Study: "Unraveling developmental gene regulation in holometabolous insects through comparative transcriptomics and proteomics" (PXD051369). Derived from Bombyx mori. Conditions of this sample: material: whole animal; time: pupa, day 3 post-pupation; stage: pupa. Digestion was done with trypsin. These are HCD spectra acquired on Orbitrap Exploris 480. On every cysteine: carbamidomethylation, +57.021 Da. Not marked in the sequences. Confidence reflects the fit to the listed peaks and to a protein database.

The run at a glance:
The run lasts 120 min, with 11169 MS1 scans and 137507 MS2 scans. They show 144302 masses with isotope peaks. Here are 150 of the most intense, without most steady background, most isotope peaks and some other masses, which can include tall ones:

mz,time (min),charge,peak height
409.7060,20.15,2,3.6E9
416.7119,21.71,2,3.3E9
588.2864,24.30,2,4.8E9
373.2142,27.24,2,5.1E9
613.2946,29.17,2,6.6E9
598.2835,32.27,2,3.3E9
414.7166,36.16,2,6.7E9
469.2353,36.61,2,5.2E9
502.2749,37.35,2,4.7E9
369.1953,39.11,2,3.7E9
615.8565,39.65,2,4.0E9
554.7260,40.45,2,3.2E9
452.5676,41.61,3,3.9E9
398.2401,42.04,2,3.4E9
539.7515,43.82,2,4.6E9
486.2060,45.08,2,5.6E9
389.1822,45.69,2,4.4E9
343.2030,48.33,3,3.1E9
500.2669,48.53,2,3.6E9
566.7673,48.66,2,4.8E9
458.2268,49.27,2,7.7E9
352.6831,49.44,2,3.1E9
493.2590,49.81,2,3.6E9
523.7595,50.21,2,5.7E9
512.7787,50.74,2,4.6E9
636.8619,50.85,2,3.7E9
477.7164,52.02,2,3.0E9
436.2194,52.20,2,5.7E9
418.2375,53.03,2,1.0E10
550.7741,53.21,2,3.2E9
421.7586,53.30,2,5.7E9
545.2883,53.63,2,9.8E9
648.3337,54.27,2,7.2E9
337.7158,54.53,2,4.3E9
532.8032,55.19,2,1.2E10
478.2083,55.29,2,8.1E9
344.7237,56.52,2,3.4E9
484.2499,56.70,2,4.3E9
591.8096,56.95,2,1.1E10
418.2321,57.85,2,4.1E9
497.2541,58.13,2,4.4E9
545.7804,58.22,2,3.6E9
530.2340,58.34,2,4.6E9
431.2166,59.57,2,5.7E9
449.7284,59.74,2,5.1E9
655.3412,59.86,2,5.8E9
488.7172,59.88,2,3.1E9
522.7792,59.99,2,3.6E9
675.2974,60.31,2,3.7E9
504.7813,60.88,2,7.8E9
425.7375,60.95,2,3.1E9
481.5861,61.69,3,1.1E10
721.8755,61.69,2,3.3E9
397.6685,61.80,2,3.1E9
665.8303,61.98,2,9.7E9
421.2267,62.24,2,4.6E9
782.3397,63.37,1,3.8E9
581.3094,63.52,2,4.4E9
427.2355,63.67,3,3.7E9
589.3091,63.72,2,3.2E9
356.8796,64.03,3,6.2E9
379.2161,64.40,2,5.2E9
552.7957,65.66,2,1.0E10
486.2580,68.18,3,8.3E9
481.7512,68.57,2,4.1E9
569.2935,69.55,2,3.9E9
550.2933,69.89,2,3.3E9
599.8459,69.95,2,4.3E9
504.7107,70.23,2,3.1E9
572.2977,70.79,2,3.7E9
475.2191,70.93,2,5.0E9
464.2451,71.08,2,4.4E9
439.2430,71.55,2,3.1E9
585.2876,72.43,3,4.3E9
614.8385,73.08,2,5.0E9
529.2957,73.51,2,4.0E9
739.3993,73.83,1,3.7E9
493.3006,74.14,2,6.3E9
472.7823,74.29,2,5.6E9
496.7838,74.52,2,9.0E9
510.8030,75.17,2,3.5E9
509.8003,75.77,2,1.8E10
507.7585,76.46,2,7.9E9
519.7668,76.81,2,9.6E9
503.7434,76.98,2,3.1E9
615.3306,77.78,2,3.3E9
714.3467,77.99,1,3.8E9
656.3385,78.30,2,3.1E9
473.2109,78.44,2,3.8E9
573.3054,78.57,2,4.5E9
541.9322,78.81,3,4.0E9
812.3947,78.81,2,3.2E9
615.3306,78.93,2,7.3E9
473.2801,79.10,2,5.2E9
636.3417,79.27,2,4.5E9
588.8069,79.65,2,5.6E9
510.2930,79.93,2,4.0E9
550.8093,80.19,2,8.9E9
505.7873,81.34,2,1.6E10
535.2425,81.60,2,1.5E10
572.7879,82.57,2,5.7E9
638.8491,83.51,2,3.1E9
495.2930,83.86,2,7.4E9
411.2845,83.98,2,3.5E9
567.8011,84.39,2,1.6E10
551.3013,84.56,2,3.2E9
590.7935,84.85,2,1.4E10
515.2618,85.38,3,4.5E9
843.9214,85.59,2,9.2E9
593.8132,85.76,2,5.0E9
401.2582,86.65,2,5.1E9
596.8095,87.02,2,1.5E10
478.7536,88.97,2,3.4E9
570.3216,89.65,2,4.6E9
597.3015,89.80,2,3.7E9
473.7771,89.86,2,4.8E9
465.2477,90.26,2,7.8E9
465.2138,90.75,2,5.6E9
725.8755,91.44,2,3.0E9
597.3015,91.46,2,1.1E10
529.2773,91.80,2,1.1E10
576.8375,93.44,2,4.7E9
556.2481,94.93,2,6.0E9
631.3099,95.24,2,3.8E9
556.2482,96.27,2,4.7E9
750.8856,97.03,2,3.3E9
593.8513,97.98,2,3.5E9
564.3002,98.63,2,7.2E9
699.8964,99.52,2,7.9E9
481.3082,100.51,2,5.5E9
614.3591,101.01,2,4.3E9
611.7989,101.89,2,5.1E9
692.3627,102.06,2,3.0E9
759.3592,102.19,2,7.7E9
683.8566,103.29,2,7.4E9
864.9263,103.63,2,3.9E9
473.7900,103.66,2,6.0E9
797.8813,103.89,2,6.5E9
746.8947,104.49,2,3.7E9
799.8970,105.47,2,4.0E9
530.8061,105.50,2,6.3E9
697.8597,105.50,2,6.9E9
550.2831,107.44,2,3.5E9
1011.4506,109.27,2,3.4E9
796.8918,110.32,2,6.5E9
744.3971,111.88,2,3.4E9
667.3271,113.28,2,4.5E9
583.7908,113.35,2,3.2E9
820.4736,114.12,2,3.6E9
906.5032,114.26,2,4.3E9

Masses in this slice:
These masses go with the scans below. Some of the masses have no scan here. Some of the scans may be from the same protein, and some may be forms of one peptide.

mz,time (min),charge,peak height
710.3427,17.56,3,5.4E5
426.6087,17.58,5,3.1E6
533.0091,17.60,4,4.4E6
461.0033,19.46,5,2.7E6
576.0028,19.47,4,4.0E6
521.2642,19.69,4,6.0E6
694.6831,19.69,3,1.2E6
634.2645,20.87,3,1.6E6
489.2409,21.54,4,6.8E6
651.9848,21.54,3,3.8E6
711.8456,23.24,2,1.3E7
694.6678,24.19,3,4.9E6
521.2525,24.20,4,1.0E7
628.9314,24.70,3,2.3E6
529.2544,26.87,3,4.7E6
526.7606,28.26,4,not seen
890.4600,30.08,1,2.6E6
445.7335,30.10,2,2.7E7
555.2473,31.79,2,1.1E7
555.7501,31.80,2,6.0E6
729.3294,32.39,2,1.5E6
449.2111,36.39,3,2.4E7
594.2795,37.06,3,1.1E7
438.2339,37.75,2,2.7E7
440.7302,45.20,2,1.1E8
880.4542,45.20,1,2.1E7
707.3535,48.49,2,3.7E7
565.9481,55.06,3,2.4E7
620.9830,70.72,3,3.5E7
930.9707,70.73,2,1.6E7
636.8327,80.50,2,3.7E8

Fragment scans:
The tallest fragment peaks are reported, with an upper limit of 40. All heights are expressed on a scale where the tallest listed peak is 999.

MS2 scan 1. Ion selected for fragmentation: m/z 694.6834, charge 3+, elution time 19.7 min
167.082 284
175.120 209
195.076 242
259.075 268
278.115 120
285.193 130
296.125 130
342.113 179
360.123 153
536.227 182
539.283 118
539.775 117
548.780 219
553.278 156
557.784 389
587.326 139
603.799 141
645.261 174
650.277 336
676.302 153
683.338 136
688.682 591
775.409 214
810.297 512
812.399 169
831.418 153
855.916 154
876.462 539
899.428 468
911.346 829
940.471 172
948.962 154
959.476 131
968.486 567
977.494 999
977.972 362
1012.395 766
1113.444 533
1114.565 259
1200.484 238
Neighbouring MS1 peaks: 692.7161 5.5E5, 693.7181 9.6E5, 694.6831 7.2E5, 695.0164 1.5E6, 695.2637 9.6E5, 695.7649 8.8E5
Candidate sequences:
1. KGVSSATEAHHTTSTAAAAQR (99%)
Protein: Titin (A0A8R2R2V0)
Peak labels:
977.494 y10
688.682 parent-H2O(3+)
968.486 b10
876.462 y9
899.428 y18(2+)
557.784 y11(2+)
1114.565 y11
548.780 y11-H2O(2+)
775.409 y8
175.120 y1
812.399 y16(2+)
553.278 b11(2+)
855.916 y17(2+)
948.962 y19(2+)
831.418 b9
603.799 b12(2+)
587.326 y6
285.193 b3

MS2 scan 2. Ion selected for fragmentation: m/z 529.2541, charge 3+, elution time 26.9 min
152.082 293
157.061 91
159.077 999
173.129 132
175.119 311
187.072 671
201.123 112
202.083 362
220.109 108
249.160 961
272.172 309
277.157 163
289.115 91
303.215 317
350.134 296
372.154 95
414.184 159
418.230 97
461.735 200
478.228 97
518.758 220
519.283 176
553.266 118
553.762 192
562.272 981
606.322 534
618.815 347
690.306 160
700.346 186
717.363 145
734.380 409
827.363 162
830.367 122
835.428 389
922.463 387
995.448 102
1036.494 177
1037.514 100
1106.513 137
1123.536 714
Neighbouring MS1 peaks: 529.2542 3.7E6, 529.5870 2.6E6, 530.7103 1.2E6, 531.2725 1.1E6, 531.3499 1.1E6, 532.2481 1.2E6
Candidate sequences:
1. GEYISNSTQSTDRK (99%)
Protein: Titin (A0A8R2R2V0)
Peak labels:
159.077 a2
562.272 y10(2+)
249.160 int. YI-CO
1123.536 y10
187.072 b2
606.322 y5
734.380 y6
835.428 y7
922.463 y8
202.083 int. SN
618.815 y11(2+)
303.215 y2
350.134 b3
518.758 y9(2+)
461.735 y8(2+)
553.762 y10-NH3(2+)
700.346 y12(2+)
1036.494 y9
277.157 int. YI
1106.513 y10-NH3
173.129 int. IS-CO
553.266 y10-H2O(2+)
201.123 int. IS
478.228 int. YISN
289.115 int. SNS

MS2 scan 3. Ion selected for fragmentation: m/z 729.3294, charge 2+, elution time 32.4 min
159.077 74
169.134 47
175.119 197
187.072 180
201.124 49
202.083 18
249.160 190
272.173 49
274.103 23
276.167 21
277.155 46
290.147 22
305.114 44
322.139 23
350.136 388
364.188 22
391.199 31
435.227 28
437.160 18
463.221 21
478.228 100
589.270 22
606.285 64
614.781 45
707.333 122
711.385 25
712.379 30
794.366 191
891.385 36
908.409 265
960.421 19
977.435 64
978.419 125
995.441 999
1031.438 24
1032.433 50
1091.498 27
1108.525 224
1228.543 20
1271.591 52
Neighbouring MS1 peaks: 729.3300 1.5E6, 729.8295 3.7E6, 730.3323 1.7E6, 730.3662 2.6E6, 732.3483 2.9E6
Relative to scan 2, the neutral mass is about 128.10 Da lighter. Recurring here: that scan's b2 and b3. Moved by the same mass: that scan's y2 to 175.119 (y1 here), y5 to 478.228 (y4 here), y6 to 606.285 (y5 here), y7 to 707.333 (y6 here), y8 to 794.366 (y7 here).
Candidate sequences:
1. GEYISNSTQSTDR (99%)
Protein: Titin (A0A8R2R2V0)
Peak labels:
995.441 y9
350.136 b3
908.409 y8
1108.525 y10
175.119 y1
794.366 y7
249.160 int. YI-CO
187.072 b2
978.419 y9-NH3
707.333 y6
478.228 y4
159.077 a2
606.285 y5
977.435 y9-H2O
1271.591 y11
201.124 int. IS
277.155 int. YI
891.385 y8-NH3
435.227 a4
1091.498 y10-NH3
322.139 a3
364.188 int. YIS
290.147 y2
463.221 b4
202.083 int. SN

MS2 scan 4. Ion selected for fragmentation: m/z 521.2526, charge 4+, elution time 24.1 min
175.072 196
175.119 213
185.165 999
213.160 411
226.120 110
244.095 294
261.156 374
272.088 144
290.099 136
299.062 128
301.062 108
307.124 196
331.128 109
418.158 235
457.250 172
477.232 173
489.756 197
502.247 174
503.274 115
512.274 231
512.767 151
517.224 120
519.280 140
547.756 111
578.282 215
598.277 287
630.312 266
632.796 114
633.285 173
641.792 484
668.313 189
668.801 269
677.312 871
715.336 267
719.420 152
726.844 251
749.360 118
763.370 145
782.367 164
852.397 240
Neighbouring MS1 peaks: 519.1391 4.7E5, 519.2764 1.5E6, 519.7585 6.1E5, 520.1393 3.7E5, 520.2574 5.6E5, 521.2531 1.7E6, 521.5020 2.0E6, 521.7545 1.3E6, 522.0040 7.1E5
Candidate sequences:
1. IVSSDQVASTNQHHTSENK (99%)
Protein: Titin (A0A8R2R2V0)
Peak labels:
185.165 a2
677.312 y12(2+)
641.792 y11(2+)
213.160 b2
261.156 y2
244.095 int. DQ
598.277 y10(2+)
668.801 y12-NH3(2+)
715.336 y6
630.312 b6
726.844 y13(2+)
852.397 y7
418.158 int. SSDQ
578.282 y5
175.072 int. SS
668.313 y12-H2O(2+)
502.247 b5
477.232 y4
633.285 y11-NH3(2+)
782.367 y14-NH3(2+)
272.088 int. SSD-H2O
290.099 int. SSD
517.224 int. NQHH
547.756 y9(2+)
331.128 int. SDQ

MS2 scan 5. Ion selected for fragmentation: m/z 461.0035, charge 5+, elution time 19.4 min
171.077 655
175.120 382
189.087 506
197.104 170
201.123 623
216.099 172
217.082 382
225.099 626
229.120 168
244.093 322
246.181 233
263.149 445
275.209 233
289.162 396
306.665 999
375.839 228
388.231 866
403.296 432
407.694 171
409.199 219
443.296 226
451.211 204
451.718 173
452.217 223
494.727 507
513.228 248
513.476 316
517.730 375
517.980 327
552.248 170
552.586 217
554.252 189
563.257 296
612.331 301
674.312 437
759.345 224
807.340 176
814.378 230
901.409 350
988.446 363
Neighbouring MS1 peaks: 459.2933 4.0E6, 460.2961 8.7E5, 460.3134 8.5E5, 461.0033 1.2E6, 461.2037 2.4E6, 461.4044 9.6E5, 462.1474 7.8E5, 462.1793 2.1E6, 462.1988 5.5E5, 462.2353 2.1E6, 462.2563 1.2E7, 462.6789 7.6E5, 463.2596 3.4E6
Candidate sequences:
1. TDQNTSHYTQHSSSDSHVNR (99%)
Protein: Titin (A0A8R2R2V0)
Peak labels:
306.665 y5(2+)
388.231 y3
225.099 int. SH
494.727 y9(2+)
189.087 a2
263.149 y4(2+)
289.162 y2
175.120 y1
217.082 b2
988.446 y9
901.409 y8
244.093 int. DQ
563.257 y10(2+)
814.378 y7
375.839 y10(3+)
759.345 y13(2+)
552.586 y14(3+) 13C
451.211 y8(2+)
554.252 y10-H2O(2+)
216.099 int. NT
407.694 y7(2+)
197.104 int. SH-CO
552.248 y14(3+)

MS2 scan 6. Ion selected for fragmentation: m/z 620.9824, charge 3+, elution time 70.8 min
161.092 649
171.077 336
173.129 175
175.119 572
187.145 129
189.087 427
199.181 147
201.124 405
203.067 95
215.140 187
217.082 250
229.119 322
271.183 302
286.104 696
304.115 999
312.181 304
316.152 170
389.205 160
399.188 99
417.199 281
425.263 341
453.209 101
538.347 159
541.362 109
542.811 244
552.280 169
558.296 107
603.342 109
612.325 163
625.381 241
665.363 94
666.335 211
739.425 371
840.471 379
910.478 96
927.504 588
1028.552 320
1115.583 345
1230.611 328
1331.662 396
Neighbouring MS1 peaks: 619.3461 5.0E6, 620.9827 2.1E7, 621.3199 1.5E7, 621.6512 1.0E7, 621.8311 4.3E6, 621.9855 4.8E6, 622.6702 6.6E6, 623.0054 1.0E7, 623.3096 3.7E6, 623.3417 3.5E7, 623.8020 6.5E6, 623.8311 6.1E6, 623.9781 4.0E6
Candidate sequences:
1. TSDLITDSTSTNSILHR (99%)
Protein: Titin (A0A8R2R2V0)
Peak labels:
304.115 b3
286.104 b3-H2O
161.092 a2
927.504 y8
175.119 y1
189.087 b2
201.124 int. SI
1331.662 y12
840.471 y7
739.425 y6
1115.583 y10
425.263 y3
171.077 b2-H2O
1230.611 y11
229.119 int. DL
1028.552 y9
312.181 y2
417.199 b4
217.082 int. TD
625.381 y5
666.335 y12(2+)
215.140 int. IT
173.129 int. SI-CO
316.152 int. SDL
389.205 a4
538.347 y4
187.145 int. IT-CO
558.296 y10(2+)
399.188 b4-H2O
910.478 y8-NH3
203.067 int. SD

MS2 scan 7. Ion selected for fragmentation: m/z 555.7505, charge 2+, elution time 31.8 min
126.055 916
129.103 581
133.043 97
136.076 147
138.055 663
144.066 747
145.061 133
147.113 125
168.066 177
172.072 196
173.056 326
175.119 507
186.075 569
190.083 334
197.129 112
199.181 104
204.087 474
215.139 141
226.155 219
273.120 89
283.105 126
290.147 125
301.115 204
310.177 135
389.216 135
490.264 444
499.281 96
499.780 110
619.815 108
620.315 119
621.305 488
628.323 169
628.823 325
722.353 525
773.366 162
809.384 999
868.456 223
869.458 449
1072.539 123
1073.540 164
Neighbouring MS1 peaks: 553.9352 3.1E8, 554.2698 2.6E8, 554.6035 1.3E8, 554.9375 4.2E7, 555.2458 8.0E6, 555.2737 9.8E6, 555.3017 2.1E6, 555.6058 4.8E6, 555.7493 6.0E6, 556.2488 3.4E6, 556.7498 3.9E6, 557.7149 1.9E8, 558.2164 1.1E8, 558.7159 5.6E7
Candidate sequences:
1. DGQSTMTVDR with an M+1 precursor (99%)
Protein: Titin (A0A8R2R2V0)
Peak labels:
809.384 y7
722.353 y6
175.119 y1
621.305 y5
490.264 y4
173.056 b2
301.115 b3
389.216 y3
145.061 a2
283.105 b3-H2O
290.147 y2
273.120 a3

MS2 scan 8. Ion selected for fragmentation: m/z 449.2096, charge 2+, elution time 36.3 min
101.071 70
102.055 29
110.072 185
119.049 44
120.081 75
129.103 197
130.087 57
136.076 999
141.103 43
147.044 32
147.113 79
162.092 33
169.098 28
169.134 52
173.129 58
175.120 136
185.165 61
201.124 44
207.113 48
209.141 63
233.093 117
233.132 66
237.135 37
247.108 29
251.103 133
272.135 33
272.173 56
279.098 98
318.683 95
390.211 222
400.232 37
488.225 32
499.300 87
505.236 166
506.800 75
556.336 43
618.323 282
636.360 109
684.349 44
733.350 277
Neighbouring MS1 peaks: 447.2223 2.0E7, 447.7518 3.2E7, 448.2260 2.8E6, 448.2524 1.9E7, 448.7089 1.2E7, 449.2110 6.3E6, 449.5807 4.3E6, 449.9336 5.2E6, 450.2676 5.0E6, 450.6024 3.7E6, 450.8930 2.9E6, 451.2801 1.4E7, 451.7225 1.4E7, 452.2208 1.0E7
Candidate sequences:
1. YDLDTNR with an M+1 precursor (99%)
Protein: Titin (A0A8R2R2V0)
Peak labels:
136.076 immonium Y
618.323 y5
733.350 y6
390.211 y3
505.236 y4
175.120 y1
251.103 a2
279.098 b2
272.135 y2-NH3

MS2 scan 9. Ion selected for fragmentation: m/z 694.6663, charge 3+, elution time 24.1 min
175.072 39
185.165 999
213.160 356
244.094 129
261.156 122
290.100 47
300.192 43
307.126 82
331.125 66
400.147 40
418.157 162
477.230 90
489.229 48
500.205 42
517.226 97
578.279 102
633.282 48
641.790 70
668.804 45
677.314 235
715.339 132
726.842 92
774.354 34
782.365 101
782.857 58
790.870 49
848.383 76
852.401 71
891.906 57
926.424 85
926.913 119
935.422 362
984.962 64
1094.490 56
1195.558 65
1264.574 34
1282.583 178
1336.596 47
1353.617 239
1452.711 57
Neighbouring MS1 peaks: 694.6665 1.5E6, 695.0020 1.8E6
Same neutral mass as scan 4, at another charge and at about the same time. Recurring here: that scan's y2, y4, y5, y6, y7, y11(2+), y12(2+) and y13(2+).
Candidate sequences:
1. IVSSDQVASTNQHHTSENK (99%)
Protein: Titin (A0A8R2R2V0)
Peak labels:
185.165 a2
935.422 y17(2+)
213.160 b2
1353.617 y12
677.314 y12(2+)
1282.583 y11
418.157 int. SSDQ
715.339 y6
244.094 int. DQ
261.156 y2
926.913 y17-NH3(2+)
578.279 y5
782.365 y14-NH3(2+)
517.226 int. NQHH
726.842 y13(2+)
477.230 y4
926.424 y17-H2O(2+)
848.383 y15(2+)
852.401 y7
641.790 y11(2+)
331.125 int. SDQ
1195.558 y10
984.962 y18(2+)
891.906 y16(2+)
1452.711 y13
1094.490 y9
790.870 y14(2+)
633.282 y11-NH3(2+)
290.100 int. SSD
1336.596 y12-NH3
668.804 y12-NH3(2+)
300.192 b3
175.072 int. SS
1264.574 y11-H2O

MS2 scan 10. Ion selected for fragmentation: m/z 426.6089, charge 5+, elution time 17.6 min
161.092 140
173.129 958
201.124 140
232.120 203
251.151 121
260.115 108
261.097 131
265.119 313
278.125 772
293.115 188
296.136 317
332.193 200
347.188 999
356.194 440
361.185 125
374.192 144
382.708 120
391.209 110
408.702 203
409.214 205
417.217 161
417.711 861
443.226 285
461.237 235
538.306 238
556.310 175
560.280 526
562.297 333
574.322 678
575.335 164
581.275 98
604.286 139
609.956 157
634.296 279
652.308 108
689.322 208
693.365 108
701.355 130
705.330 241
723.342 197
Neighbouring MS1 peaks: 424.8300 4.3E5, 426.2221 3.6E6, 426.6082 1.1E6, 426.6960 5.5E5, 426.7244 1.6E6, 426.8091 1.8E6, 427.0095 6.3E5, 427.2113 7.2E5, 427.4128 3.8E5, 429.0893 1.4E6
Candidate sequences:
1. TVTSSDHGITSHQHTQQHK (60%)
Protein: Titin (A0A8R2R2V0), if the peptide is right
Peak labels:
173.129 a2
609.956 y16(3+)
201.124 b2
701.355 y12(2+)

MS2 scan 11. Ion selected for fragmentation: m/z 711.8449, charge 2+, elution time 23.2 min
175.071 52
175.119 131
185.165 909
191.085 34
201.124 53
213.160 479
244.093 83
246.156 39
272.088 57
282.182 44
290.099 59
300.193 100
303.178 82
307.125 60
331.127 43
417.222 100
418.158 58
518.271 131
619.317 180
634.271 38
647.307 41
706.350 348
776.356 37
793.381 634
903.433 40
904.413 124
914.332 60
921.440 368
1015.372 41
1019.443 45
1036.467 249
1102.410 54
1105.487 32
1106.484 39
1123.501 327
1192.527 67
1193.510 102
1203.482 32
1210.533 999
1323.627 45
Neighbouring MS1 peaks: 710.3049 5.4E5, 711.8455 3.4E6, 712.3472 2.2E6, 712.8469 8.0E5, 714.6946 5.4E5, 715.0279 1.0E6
Candidate sequences:
1. VLSSDQSSTTNQR (99%)
Protein: Titin (A0A8R2R2V0)
Peak labels:
1210.533 y11
185.165 a2
793.381 y7
213.160 b2
921.440 y8
706.350 y6
1123.501 y10
1036.467 y9
619.317 y5
175.119 y1
518.271 y4
904.413 y8-NH3
1193.510 y11-NH3
300.193 b3
417.222 y3
244.093 int. DQ
303.178 y2
1192.527 y11-H2O
290.099 int. SSD
418.158 int. SSDQ
272.088 int. SSD-H2O
201.124 int. LS
175.071 int. SS
1323.627 y12
1019.443 y9-NH3
282.182 b3-H2O
331.127 int. SDQ
903.433 y8-H2O
1106.484 y10-NH3
776.356 y7-NH3
1105.487 y10-H2O

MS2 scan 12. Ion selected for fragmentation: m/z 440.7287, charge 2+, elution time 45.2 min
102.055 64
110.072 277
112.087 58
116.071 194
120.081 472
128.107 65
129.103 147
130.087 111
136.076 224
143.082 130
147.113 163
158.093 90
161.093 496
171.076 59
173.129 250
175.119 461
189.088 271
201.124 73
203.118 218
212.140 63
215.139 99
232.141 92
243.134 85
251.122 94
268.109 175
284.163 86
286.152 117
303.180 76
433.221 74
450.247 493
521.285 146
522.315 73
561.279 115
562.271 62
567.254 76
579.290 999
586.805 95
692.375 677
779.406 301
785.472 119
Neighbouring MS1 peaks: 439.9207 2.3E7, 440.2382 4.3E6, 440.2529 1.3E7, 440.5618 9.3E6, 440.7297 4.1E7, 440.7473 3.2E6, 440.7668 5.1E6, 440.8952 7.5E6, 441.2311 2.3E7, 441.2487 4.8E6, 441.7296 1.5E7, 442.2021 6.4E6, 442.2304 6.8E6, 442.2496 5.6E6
Candidate sequences:
1. TSIEFQR (99%)
Protein: Titin (A0A8R2R2V0)
Peak labels:
579.290 y4
692.375 y5
161.093 a2
450.247 y3
120.081 immonium F
175.119 y1
779.406 y6
189.088 b2
173.129 int. SI-CO
286.152 y2-NH3
561.279 y4-H2O
215.139 int. IE-CO
158.093 y1-NH3
284.163 b3-H2O
243.134 int. IE
303.180 y2
433.221 y3-NH3
201.124 int. SI
102.055 immonium E
171.076 b2-H2O
112.087 immonium R-NH3

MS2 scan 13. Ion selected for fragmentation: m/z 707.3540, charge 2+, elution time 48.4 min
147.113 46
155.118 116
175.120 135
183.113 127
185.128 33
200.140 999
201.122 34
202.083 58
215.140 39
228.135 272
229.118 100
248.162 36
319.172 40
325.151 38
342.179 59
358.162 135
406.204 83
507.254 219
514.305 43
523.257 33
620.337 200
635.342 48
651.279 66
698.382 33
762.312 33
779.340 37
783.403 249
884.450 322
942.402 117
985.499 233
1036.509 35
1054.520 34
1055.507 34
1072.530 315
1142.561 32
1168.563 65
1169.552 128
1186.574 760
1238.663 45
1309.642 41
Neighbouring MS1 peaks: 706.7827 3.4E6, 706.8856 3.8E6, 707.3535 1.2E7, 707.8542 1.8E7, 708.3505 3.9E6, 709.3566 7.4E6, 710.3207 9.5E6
Candidate sequences:
1. NINSTTYITSGSR (99%)
Protein: Titin (A0A8R2R2V0)
Peak labels:
200.140 a2
1186.574 y11
884.450 y8
1072.530 y10
228.135 b2
783.403 y7
985.499 y9
507.254 y5
620.337 y6
175.120 y1
1169.552 y11-NH3
406.204 y4
1168.563 y11-H2O
342.179 b3
202.083 int. NS
319.172 y3
215.140 int. IT
325.151 b3-NH3
1055.507 y10-NH3
1054.520 y10-H2O

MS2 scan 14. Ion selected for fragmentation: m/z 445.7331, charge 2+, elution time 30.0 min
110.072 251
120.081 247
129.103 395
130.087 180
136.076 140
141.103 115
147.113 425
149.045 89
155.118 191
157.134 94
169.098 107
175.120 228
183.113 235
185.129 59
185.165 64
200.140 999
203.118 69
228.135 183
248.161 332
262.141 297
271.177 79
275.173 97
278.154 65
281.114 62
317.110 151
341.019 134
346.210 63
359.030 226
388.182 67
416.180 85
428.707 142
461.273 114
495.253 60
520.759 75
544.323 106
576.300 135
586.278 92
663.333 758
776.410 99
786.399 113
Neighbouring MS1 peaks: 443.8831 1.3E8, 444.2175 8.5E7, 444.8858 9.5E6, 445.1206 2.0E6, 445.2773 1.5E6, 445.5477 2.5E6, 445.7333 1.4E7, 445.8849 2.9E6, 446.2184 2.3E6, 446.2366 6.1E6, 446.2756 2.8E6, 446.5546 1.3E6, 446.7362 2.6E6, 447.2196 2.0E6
Candidate sequences:
1. NLSDNVTK (99%)
Protein: Titin (A0A8R2R2V0)
Peak labels:
200.140 a2
663.333 y6
147.113 y1
129.103 y1-H2O
248.161 y2
228.135 b2
130.087 y1-NH3
317.110 int. SDN
576.300 y5
461.273 y4
776.410 y7
416.180 int. SDNV

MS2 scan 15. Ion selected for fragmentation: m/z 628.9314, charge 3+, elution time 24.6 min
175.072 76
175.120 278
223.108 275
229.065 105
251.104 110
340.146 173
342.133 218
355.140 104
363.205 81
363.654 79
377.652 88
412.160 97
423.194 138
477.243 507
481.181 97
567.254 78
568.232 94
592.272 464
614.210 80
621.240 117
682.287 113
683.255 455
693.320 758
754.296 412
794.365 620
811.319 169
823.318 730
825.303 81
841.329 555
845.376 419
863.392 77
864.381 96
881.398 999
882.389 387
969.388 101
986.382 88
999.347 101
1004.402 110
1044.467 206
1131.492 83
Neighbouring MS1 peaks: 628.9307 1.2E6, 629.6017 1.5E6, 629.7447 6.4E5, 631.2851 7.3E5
Candidate sequences:
1. AMHGGNDASYSTTDNSTR (99%)
Protein: Titin (A0A8R2R2V0)
Peak labels:
881.398 y8
693.320 y6
823.318 b9-H2O
794.365 y7
841.329 b9
477.243 y4
592.272 y5
683.255 b7
754.296 b8
175.120 y1
223.108 int. SY-CO
342.133 b7(2+)
1044.467 y9
340.146 b3
1004.402 b10
251.104 int. SY
412.160 b9-H2O(2+)
864.381 y8-NH3
568.232 b6
377.652 b8(2+)
986.382 b10-H2O
1131.492 y10
363.205 y3
863.392 y8-H2O

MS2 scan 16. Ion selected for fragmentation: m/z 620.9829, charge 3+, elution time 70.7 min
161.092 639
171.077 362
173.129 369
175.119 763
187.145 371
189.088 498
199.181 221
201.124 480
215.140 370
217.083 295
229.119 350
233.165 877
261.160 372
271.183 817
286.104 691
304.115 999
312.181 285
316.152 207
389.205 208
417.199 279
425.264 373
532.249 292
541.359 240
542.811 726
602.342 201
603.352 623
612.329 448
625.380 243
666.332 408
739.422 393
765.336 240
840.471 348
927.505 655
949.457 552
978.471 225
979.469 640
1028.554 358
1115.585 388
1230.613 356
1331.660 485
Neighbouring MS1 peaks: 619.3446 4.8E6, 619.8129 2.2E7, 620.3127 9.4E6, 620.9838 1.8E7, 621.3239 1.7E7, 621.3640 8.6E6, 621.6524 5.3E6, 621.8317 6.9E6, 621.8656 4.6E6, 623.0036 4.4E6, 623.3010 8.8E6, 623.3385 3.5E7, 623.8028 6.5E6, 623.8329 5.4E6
The same precursor as scan 6 and at about the same time. Shared peaks include that scan's y6, y7, y8, y9, y10, y11, y12 and y12(2+).
Candidate sequences:
1. TSDLITDSTSTNSILHR (99%)
Protein: Titin (A0A8R2R2V0)
Peak labels:
304.115 b3
175.119 y1
286.104 b3-H2O
927.505 y8
161.092 a2
189.088 b2
1331.660 y12
201.124 int. SI
666.332 y12(2+)
739.422 y6
1115.585 y10
425.264 y3
187.145 int. IT-CO
215.140 int. IT
173.129 int. SI-CO
171.077 b2-H2O
1028.554 y9
1230.613 y11
229.119 int. DL
840.471 y7
217.083 int. TD
312.181 y2
417.199 b4
625.380 y5
389.205 a4
316.152 int. SDL

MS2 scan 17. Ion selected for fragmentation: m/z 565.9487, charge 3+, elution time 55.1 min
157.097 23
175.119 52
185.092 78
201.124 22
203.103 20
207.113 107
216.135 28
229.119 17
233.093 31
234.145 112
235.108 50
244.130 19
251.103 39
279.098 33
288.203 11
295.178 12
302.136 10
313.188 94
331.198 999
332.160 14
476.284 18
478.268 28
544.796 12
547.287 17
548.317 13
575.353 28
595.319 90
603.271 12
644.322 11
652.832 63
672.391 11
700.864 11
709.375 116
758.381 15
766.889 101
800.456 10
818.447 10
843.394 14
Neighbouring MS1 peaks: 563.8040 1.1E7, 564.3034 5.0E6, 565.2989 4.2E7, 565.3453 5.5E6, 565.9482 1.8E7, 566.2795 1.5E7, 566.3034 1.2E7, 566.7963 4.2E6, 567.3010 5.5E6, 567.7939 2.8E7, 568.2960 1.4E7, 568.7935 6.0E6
Candidate sequences:
1. YDLDTNRQDVTSIR (99%)
Protein: Titin (A0A8R2R2V0)
Peak labels:
709.375 y12(2+)
766.889 y13(2+)
595.319 y10(2+)
652.832 y11(2+)
175.119 y1
251.103 a2
279.098 b2
575.353 y5
476.284 y4
758.381 y13-NH3(2+)
544.796 y9(2+)
644.322 y11-NH3(2+)
288.203 y2
700.864 y12-NH3(2+)

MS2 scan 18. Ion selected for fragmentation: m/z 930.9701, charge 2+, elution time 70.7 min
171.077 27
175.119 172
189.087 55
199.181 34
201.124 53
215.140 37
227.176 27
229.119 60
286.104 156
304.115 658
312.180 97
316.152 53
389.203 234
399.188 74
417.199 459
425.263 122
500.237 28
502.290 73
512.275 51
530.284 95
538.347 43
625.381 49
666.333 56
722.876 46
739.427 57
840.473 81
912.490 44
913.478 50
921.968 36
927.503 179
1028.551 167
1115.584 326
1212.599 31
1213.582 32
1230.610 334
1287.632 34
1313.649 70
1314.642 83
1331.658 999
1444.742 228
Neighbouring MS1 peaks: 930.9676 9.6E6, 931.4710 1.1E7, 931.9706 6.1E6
Same neutral mass as scan 6, at another charge and at about the same time. Recurring here: that scan's y6, y7, y8, y9, y10, y11, y12 and y12(2+).
Candidate sequences:
1. TSDLITDSTSTNSILHR (99%)
Protein: Titin (A0A8R2R2V0)
Peak labels:
1331.658 y12
304.115 b3
417.199 b4
1230.610 y11
1115.584 y10
389.203 a4
1444.742 y13
927.503 y8
175.119 y1
1028.551 y9
286.104 b3-H2O
425.263 y3
312.180 y2
530.284 b5
1314.642 y12-NH3
840.473 y7
399.188 b4-H2O
502.290 a5
1313.649 y12-H2O
229.119 int. DL
739.427 y6
666.333 y12(2+)
189.087 b2
201.124 int. SI
316.152 int. SDL
512.275 b5-H2O
625.381 y5
722.876 y13(2+)
538.347 y4
215.140 int. IT
921.968 parent-H2O(2+)
199.181 int. LI-CO
1213.582 y11-NH3
1212.599 y11-H2O
227.176 int. LI
171.077 b2-H2O

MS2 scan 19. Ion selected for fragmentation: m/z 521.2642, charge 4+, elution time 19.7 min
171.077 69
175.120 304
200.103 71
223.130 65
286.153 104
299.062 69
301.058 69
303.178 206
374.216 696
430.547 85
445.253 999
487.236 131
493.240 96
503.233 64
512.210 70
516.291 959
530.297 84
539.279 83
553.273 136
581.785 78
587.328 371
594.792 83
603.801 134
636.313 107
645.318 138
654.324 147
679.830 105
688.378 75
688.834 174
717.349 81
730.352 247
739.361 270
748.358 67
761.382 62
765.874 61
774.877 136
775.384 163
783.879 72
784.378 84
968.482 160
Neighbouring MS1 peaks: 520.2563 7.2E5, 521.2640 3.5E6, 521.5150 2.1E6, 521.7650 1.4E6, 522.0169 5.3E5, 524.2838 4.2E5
Same neutral mass as scan 1, in a different charge state and at about the same time. Shared peaks include scan 1's b10, b11(2+), b12(2+), y1 and y6.
Candidate sequences:
1. KGVSSATEAHHTTSTAAAAQR (99%)
Protein: Titin (A0A8R2R2V0)
Peak labels:
445.253 y4
516.291 y5
374.216 y3
587.328 y6
175.120 y1
739.361 b15-H2O(2+)
303.178 y2
688.834 b14-H2O(2+)
775.384 b16-H2O(2+) 13C
968.482 b10
654.324 b13(2+)
645.318 b13-H2O(2+)
553.273 b11(2+)
774.877 b16-H2O(2+)
603.801 b12(2+)
286.153 y2-NH3
530.297 b6
784.378 b16(2+) 13C
594.792 b12-H2O(2+)
717.349 y14-H2O(2+)
688.378 y7
783.879 b16(2+)
200.103 int. AQ
748.358 b15(2+)
223.130 y4(2+)

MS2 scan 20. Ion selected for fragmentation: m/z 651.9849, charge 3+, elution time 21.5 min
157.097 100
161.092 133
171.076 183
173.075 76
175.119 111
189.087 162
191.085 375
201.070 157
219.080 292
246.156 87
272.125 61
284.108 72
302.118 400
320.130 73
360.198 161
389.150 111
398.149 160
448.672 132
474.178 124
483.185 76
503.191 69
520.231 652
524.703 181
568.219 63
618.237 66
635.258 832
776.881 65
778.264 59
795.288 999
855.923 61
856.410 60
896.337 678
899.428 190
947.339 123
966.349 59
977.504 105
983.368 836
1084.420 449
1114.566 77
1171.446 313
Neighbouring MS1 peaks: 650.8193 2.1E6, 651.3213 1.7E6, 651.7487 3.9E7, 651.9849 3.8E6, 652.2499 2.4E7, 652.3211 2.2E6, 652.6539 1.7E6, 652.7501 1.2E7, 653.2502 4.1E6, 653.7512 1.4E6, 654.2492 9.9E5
Relative to scan 1, the neutral mass is about 128.10 Da lighter. Shared peaks include scan 1's y1, y10, y11, y17(2+) and y18(2+). Shifted by that mass: scan 1's b3 to 157.097 (b2 here).
Candidate sequences:
1. GVSSATEAHHTTSTAAAAQR (90%)
Protein: Titin (A0A8R2R2V0)
Peak labels:
899.428 y18(2+)
175.119 y1
977.504 y10
157.097 b2
1114.566 y11
776.881 y15(2+)
855.923 y17(2+)

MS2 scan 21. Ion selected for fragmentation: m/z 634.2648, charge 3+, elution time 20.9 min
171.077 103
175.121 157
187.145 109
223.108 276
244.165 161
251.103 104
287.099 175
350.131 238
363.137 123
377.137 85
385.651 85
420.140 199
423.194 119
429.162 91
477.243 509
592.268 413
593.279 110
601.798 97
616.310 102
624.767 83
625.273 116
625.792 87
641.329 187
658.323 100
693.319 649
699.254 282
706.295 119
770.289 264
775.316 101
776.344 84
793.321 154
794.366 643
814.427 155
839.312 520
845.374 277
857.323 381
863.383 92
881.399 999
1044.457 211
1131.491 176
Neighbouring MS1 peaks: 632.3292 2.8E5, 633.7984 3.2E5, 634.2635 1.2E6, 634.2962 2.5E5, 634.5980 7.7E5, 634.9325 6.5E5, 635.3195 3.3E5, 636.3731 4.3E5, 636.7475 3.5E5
Against scan 15, the neutral mass is about 16.00 Da heavier. The peaks in common include scan 15's y1, y4, y5, y6, y7, y8, y9 and y10. Moved by the same mass, divided by the ion's charge: that scan's b7 to 699.254, b7(2+) to 350.131, b8 to 770.289, b8(2+) to 385.651, b9 to 857.323.
Candidate sequences:
1. AM(+15.99)HGGNDASYSTTDNSTR (99%)
Protein: Titin (A0A8R2R2V0)
Peak labels:
881.399 y8
693.319 y6
794.366 y7
839.312 b9-H2O
477.243 y4
592.268 y5
857.323 b9
699.254 b7
223.108 int. SY-CO
770.289 b8
350.131 b7(2+)
1044.457 y9
1131.491 y10
287.099 int. GND
175.121 y1
793.321 b9-CH4SO
706.295 b8-CH4SO
251.103 int. SY
863.383 y8-H2O
429.162 b9(2+)
385.651 b8(2+)
377.137 b8-NH3(2+)
776.344 y7-H2O

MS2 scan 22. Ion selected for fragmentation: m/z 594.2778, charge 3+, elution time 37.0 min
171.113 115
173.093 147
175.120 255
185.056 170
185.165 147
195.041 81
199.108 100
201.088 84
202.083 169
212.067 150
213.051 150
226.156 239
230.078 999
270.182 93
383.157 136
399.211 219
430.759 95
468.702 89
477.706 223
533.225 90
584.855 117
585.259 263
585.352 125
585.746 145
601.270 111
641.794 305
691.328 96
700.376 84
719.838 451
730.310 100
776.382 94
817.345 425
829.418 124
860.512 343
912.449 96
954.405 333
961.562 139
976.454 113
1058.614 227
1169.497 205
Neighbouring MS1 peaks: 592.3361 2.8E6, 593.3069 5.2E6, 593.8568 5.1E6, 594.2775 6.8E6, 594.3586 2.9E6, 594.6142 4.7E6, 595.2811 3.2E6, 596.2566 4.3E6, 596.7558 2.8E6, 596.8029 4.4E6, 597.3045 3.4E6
Candidate sequences:
1. DNIGVISQHSESDSHR (99%)
Protein: Titin (A0A8R2R2V0)
Peak labels:
230.078 b2
719.838 y13(2+)
817.345 y7
954.405 y8
641.794 y11(2+)
175.120 y1
477.706 y8(2+)
399.211 y3
1169.497 y10
202.083 a2
213.051 b2-NH3
212.067 b2-H2O
383.157 b4-NH3
171.113 int. IG
601.270 y5
730.310 y6
691.328 y12(2+)
776.382 y14(2+)
270.182 int. IGV
533.225 y9-NH3(2+)
468.702 y8-H2O(2+)

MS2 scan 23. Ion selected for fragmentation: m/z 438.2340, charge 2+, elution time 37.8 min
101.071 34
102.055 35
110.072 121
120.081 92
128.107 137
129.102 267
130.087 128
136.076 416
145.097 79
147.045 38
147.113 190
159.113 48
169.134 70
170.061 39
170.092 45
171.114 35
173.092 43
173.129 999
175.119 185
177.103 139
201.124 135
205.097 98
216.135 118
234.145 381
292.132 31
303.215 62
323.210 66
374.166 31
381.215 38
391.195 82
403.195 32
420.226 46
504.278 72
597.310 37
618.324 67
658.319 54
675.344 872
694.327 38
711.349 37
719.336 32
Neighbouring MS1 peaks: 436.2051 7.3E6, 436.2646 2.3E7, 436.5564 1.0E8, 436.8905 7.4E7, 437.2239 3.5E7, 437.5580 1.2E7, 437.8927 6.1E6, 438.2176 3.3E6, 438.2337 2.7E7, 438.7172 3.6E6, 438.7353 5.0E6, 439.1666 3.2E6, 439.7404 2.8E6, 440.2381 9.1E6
Candidate sequences:
1. SIGNLSER (99%)
Protein: Titin (A0A8R2R2V0)
Peak labels:
173.129 a2
675.344 y6
175.119 y1
201.124 b2
391.195 y3
504.278 y4
618.324 y5
658.319 y6-NH3
102.055 immonium E
171.114 int. IG
374.166 y3-NH3

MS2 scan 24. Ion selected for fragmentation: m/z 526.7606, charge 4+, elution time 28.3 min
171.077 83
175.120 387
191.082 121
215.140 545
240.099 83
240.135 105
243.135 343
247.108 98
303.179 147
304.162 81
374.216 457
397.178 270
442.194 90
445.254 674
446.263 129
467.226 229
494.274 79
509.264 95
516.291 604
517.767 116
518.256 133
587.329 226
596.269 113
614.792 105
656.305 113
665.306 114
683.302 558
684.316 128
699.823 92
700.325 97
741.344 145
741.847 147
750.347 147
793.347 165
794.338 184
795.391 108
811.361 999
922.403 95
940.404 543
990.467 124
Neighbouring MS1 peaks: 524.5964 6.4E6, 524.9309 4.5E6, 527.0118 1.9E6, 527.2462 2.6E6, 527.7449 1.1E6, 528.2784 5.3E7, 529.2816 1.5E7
Candidate sequences:
1. KGVSSATEAHHTTSTAAAAQR and a sodium ion in place of a proton (+21.982 Da), position not fixed by the fragments (40%)
Protein: Titin (A0A8R2R2V0), if the peptide is right
Peak labels:
445.254 y4
516.291 y5
374.216 y3
175.120 y1
587.329 y6
303.179 y2
750.347 b15-H2O(2+)
990.467 b10
656.305 b13-H2O(2+)
614.792 b12(2+)
700.325 b14-H2O(2+) 13C
699.823 b14-H2O(2+)

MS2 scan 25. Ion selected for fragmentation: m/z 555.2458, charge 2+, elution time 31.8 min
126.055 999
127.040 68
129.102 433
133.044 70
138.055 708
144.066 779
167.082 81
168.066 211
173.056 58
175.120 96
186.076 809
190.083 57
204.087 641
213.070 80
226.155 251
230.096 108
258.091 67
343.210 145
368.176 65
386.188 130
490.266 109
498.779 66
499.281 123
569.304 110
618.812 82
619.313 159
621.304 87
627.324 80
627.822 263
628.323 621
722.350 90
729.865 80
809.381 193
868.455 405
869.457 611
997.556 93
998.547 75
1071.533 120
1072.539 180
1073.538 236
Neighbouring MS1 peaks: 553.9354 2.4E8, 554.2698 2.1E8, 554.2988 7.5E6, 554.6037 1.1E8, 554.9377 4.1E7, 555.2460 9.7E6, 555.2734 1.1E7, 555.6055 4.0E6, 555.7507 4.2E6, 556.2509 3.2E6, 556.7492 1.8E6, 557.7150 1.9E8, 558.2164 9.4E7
Candidate sequences:
1. DGQSTMTVDR (90%)
Protein: Titin (A0A8R2R2V0)
Peak labels:
809.381 y7
490.266 y4
175.120 y1
722.350 y6
621.304 y5
173.056 b2

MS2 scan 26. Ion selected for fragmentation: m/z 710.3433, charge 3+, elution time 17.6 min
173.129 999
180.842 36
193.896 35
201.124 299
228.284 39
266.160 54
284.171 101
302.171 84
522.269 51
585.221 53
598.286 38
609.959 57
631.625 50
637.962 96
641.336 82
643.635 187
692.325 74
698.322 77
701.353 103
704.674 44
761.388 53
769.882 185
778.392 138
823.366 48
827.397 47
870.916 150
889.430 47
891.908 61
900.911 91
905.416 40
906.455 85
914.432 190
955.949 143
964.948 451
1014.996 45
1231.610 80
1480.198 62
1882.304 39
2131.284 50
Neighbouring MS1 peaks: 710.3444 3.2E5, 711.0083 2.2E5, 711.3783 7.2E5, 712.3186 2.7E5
Candidate sequences:
1. TVTSSDHGITSHQHTQQHK (99%)
Protein: Titin (A0A8R2R2V0)
Peak labels:
173.129 a2
964.948 y17(2+)
201.124 b2
914.432 y16(2+)
643.635 y17(3+)
769.882 y13(2+)
870.916 y15(2+)
955.949 y17-H2O(2+)
778.392 y6
701.353 y12(2+)
284.171 y2
906.455 y7
302.171 b3
641.336 y5
1231.610 y10
609.959 y16(3+)
266.160 y2-H2O
522.269 y8(2+)
827.397 y14(2+)
889.430 y7-NH3
704.674 parent-NH3(3+)
905.416 y16-H2O(2+)

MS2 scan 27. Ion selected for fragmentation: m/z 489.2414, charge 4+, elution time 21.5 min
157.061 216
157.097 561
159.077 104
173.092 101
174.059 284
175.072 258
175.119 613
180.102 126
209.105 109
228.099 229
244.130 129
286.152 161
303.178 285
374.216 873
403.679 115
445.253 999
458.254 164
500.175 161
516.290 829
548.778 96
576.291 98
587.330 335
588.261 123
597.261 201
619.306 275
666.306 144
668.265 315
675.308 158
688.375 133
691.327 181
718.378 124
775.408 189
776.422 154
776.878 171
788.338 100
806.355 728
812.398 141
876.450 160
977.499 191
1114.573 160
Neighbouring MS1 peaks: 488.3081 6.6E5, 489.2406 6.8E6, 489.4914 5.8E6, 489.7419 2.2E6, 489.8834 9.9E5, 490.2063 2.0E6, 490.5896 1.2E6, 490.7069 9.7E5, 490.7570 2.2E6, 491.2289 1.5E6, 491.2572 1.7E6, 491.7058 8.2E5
Same neutral mass as scan 20, in a different charge state and at about the same time. The peaks in common include scan 20's b2, y1, y10, y11 and y15(2+).
Candidate sequences:
1. GVSSATEAHHTTSTAAAAQR (99%)
Protein: Titin (A0A8R2R2V0)
Peak labels:
445.253 y4
374.216 y3
516.290 y5
175.119 y1
157.097 b2
587.330 y6
303.178 y2
175.072 int. SS
157.061 int. SS-H2O
977.499 y10
775.408 y8
776.878 y15(2+)
286.152 y2-NH3
1114.573 y11
876.450 y9
675.308 b14-H2O(2+)
812.398 y16(2+)
688.375 y7
244.130 b3
209.105 int. AH
159.077 int. SA
173.092 int. AT
548.778 y11-H2O(2+)

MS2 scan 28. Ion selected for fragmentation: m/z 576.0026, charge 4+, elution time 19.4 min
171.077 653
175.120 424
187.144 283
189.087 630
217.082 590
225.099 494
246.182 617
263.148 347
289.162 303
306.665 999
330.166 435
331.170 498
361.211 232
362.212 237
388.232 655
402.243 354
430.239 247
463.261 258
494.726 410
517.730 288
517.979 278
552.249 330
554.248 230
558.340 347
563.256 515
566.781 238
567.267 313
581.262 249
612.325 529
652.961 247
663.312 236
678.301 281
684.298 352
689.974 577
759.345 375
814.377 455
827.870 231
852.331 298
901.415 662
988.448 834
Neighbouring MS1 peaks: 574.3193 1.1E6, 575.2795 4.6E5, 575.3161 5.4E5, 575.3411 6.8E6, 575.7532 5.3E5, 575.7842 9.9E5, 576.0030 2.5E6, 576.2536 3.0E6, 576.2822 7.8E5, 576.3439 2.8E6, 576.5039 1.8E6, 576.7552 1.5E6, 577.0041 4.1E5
The same neutral mass as scan 5, at another charge and at about the same time. The peaks in common include scan 5's y5(2+), y7, y8, y9, y9(2+), y10(2+), y13(2+) and y14(3+).
Candidate sequences:
1. TDQNTSHYTQHSSSDSHVNR (99%)
Protein: Titin (A0A8R2R2V0)
Peak labels:
306.665 y5(2+)
988.448 y9
901.415 y8
388.232 y3
189.087 a2
217.082 b2
612.325 y5
563.256 y10(2+)
225.099 int. SH
814.377 y7
175.120 y1
494.726 y9(2+)
759.345 y13(2+)
263.148 y4(2+)
552.249 y14(3+)
289.162 y2
581.262 y15(3+)
652.961 y17(3+)
827.870 y14(2+)
554.248 y10-H2O(2+)

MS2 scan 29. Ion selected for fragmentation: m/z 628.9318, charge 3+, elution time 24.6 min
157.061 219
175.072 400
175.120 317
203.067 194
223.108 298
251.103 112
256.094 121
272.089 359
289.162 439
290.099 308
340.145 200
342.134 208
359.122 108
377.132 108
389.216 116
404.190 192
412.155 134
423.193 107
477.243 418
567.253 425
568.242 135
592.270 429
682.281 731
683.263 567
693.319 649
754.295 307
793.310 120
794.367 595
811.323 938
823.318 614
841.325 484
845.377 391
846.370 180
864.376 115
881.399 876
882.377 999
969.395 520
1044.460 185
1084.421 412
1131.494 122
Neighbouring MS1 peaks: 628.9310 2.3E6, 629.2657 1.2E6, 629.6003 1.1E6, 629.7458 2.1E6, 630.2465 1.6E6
Same precursor as scan 15 and at about the same time. Shared peaks include that scan's y1, y4, y5, y6, y7, y8, y9 and y10.
Candidate sequences:
1. AMHGGNDASYSTTDNSTR (99%)
Protein: Titin (A0A8R2R2V0)
Peak labels:
881.399 y8
693.319 y6
823.318 b9-H2O
794.367 y7
683.263 b7
841.325 b9
592.270 y5
477.243 y4
175.120 y1
754.295 b8
223.108 int. SY-CO
342.134 b7(2+)
340.145 b3
1044.460 y9
1131.494 y10
864.376 y8-NH3
251.103 int. SY

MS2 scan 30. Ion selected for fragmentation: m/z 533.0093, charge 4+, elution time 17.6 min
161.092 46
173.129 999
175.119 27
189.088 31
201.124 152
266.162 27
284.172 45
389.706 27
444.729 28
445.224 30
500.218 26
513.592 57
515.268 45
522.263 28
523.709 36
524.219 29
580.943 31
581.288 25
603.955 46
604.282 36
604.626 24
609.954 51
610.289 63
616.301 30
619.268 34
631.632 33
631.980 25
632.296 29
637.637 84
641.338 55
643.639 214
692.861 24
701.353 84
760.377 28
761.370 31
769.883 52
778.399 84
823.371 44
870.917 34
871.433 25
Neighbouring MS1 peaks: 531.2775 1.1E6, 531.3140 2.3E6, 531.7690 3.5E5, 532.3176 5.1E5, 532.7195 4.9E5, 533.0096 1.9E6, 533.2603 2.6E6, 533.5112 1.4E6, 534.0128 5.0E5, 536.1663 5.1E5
The same neutral mass as scan 26, in a different charge state and at about the same time. The peaks in common include that scan's y5, y6, y8(2+), y12(2+), y13(2+), y15(2+), y16(3+) and y17(3+).
Candidate sequences:
1. TVTSSDHGITSHQHTQQHK (99%)
Protein: Titin (A0A8R2R2V0)
Peak labels:
173.129 a2
643.639 y17(3+)
201.124 b2
778.399 y6
701.353 y12(2+)
610.289 y16(3+) 13C
513.592 y13(3+)
641.338 y5
769.883 y13(2+)
609.954 y16(3+)
161.092 int. TS-CO
284.172 y2
870.917 y15(2+)
189.088 int. TS
761.370 y6-NH3
580.943 y15(3+)
616.301 y10(2+)
445.224 y7-NH3(2+)
760.377 y6-H2O
444.729 y7-H2O(2+)
522.263 y8(2+)
266.162 y2-H2O
389.706 y6(2+)

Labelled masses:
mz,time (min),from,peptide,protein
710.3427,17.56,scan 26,TVTSSDHGITSHQHTQQHK,Titin (A0A8R2R2V0)
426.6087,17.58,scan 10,TVTSSDHGITSHQHTQQHK (uncertain),"Titin (A0A8R2R2V0), if the peptide is right"
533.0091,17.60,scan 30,TVTSSDHGITSHQHTQQHK,Titin (A0A8R2R2V0)
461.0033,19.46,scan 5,TDQNTSHYTQHSSSDSHVNR,Titin (A0A8R2R2V0)
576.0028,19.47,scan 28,TDQNTSHYTQHSSSDSHVNR,Titin (A0A8R2R2V0)
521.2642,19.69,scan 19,KGVSSATEAHHTTSTAAAAQR,Titin (A0A8R2R2V0)
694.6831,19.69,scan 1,KGVSSATEAHHTTSTAAAAQR,Titin (A0A8R2R2V0)
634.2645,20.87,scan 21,AM(+15.99)HGGNDASYSTTDNSTR,Titin (A0A8R2R2V0)
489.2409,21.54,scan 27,GVSSATEAHHTTSTAAAAQR,Titin (A0A8R2R2V0)
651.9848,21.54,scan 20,GVSSATEAHHTTSTAAAAQR,Titin (A0A8R2R2V0)
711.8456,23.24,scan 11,VLSSDQSSTTNQR,Titin (A0A8R2R2V0)
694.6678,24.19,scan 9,IVSSDQVASTNQHHTSENK,Titin (A0A8R2R2V0)
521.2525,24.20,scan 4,IVSSDQVASTNQHHTSENK,Titin (A0A8R2R2V0)
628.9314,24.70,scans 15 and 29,AMHGGNDASYSTTDNSTR,Titin (A0A8R2R2V0)
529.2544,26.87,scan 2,GEYISNSTQSTDRK,Titin (A0A8R2R2V0)
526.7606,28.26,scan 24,KGVSSATEAHHTTSTAAAAQR with a sodium ion in place of a proton (+21.982 Da) (unlocalised) (only a guess),"Titin (A0A8R2R2V0), if the peptide is right"
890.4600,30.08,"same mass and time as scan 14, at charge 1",NLSDNVTK,Titin (A0A8R2R2V0)
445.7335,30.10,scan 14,NLSDNVTK,Titin (A0A8R2R2V0)
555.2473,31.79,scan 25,DGQSTMTVDR,Titin (A0A8R2R2V0)
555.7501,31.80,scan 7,DGQSTMTVDR with an M+1 precursor,Titin (A0A8R2R2V0)
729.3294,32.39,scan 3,GEYISNSTQSTDR,Titin (A0A8R2R2V0)
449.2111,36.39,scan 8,YDLDTNR with an M+1 precursor,Titin (A0A8R2R2V0)
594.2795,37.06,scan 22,DNIGVISQHSESDSHR,Titin (A0A8R2R2V0)
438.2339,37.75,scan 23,SIGNLSER,Titin (A0A8R2R2V0)
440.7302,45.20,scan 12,TSIEFQR,Titin (A0A8R2R2V0)
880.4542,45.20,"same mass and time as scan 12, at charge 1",TSIEFQR,Titin (A0A8R2R2V0)
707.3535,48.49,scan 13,NINSTTYITSGSR,Titin (A0A8R2R2V0)
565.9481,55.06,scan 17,YDLDTNRQDVTSIR,Titin (A0A8R2R2V0)
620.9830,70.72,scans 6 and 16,TSDLITDSTSTNSILHR,Titin (A0A8R2R2V0)
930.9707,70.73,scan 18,TSDLITDSTSTNSILHR,Titin (A0A8R2R2V0)
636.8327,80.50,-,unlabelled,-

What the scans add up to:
- Scans 1, 2, 3, 4, 5, 6, 7, 8, 9, 11, 12, 13, 14, 15, 16, 17, 18, 19, 20, 21, 22, 23, 25, 26, 27, 28, 29 and 30: 18 peptides of Titin (A0A8R2R2V0). These scans cover residues 3726-3739, 3763-3781, 3801-3820, 3830-3842, 3870-3888, 3892-3904, 3919-3951, 3958-3995, 3997-4018, 4029-4044 and 4050-4059 of its 4171 residues. Scans 10 and 24 may belong here too.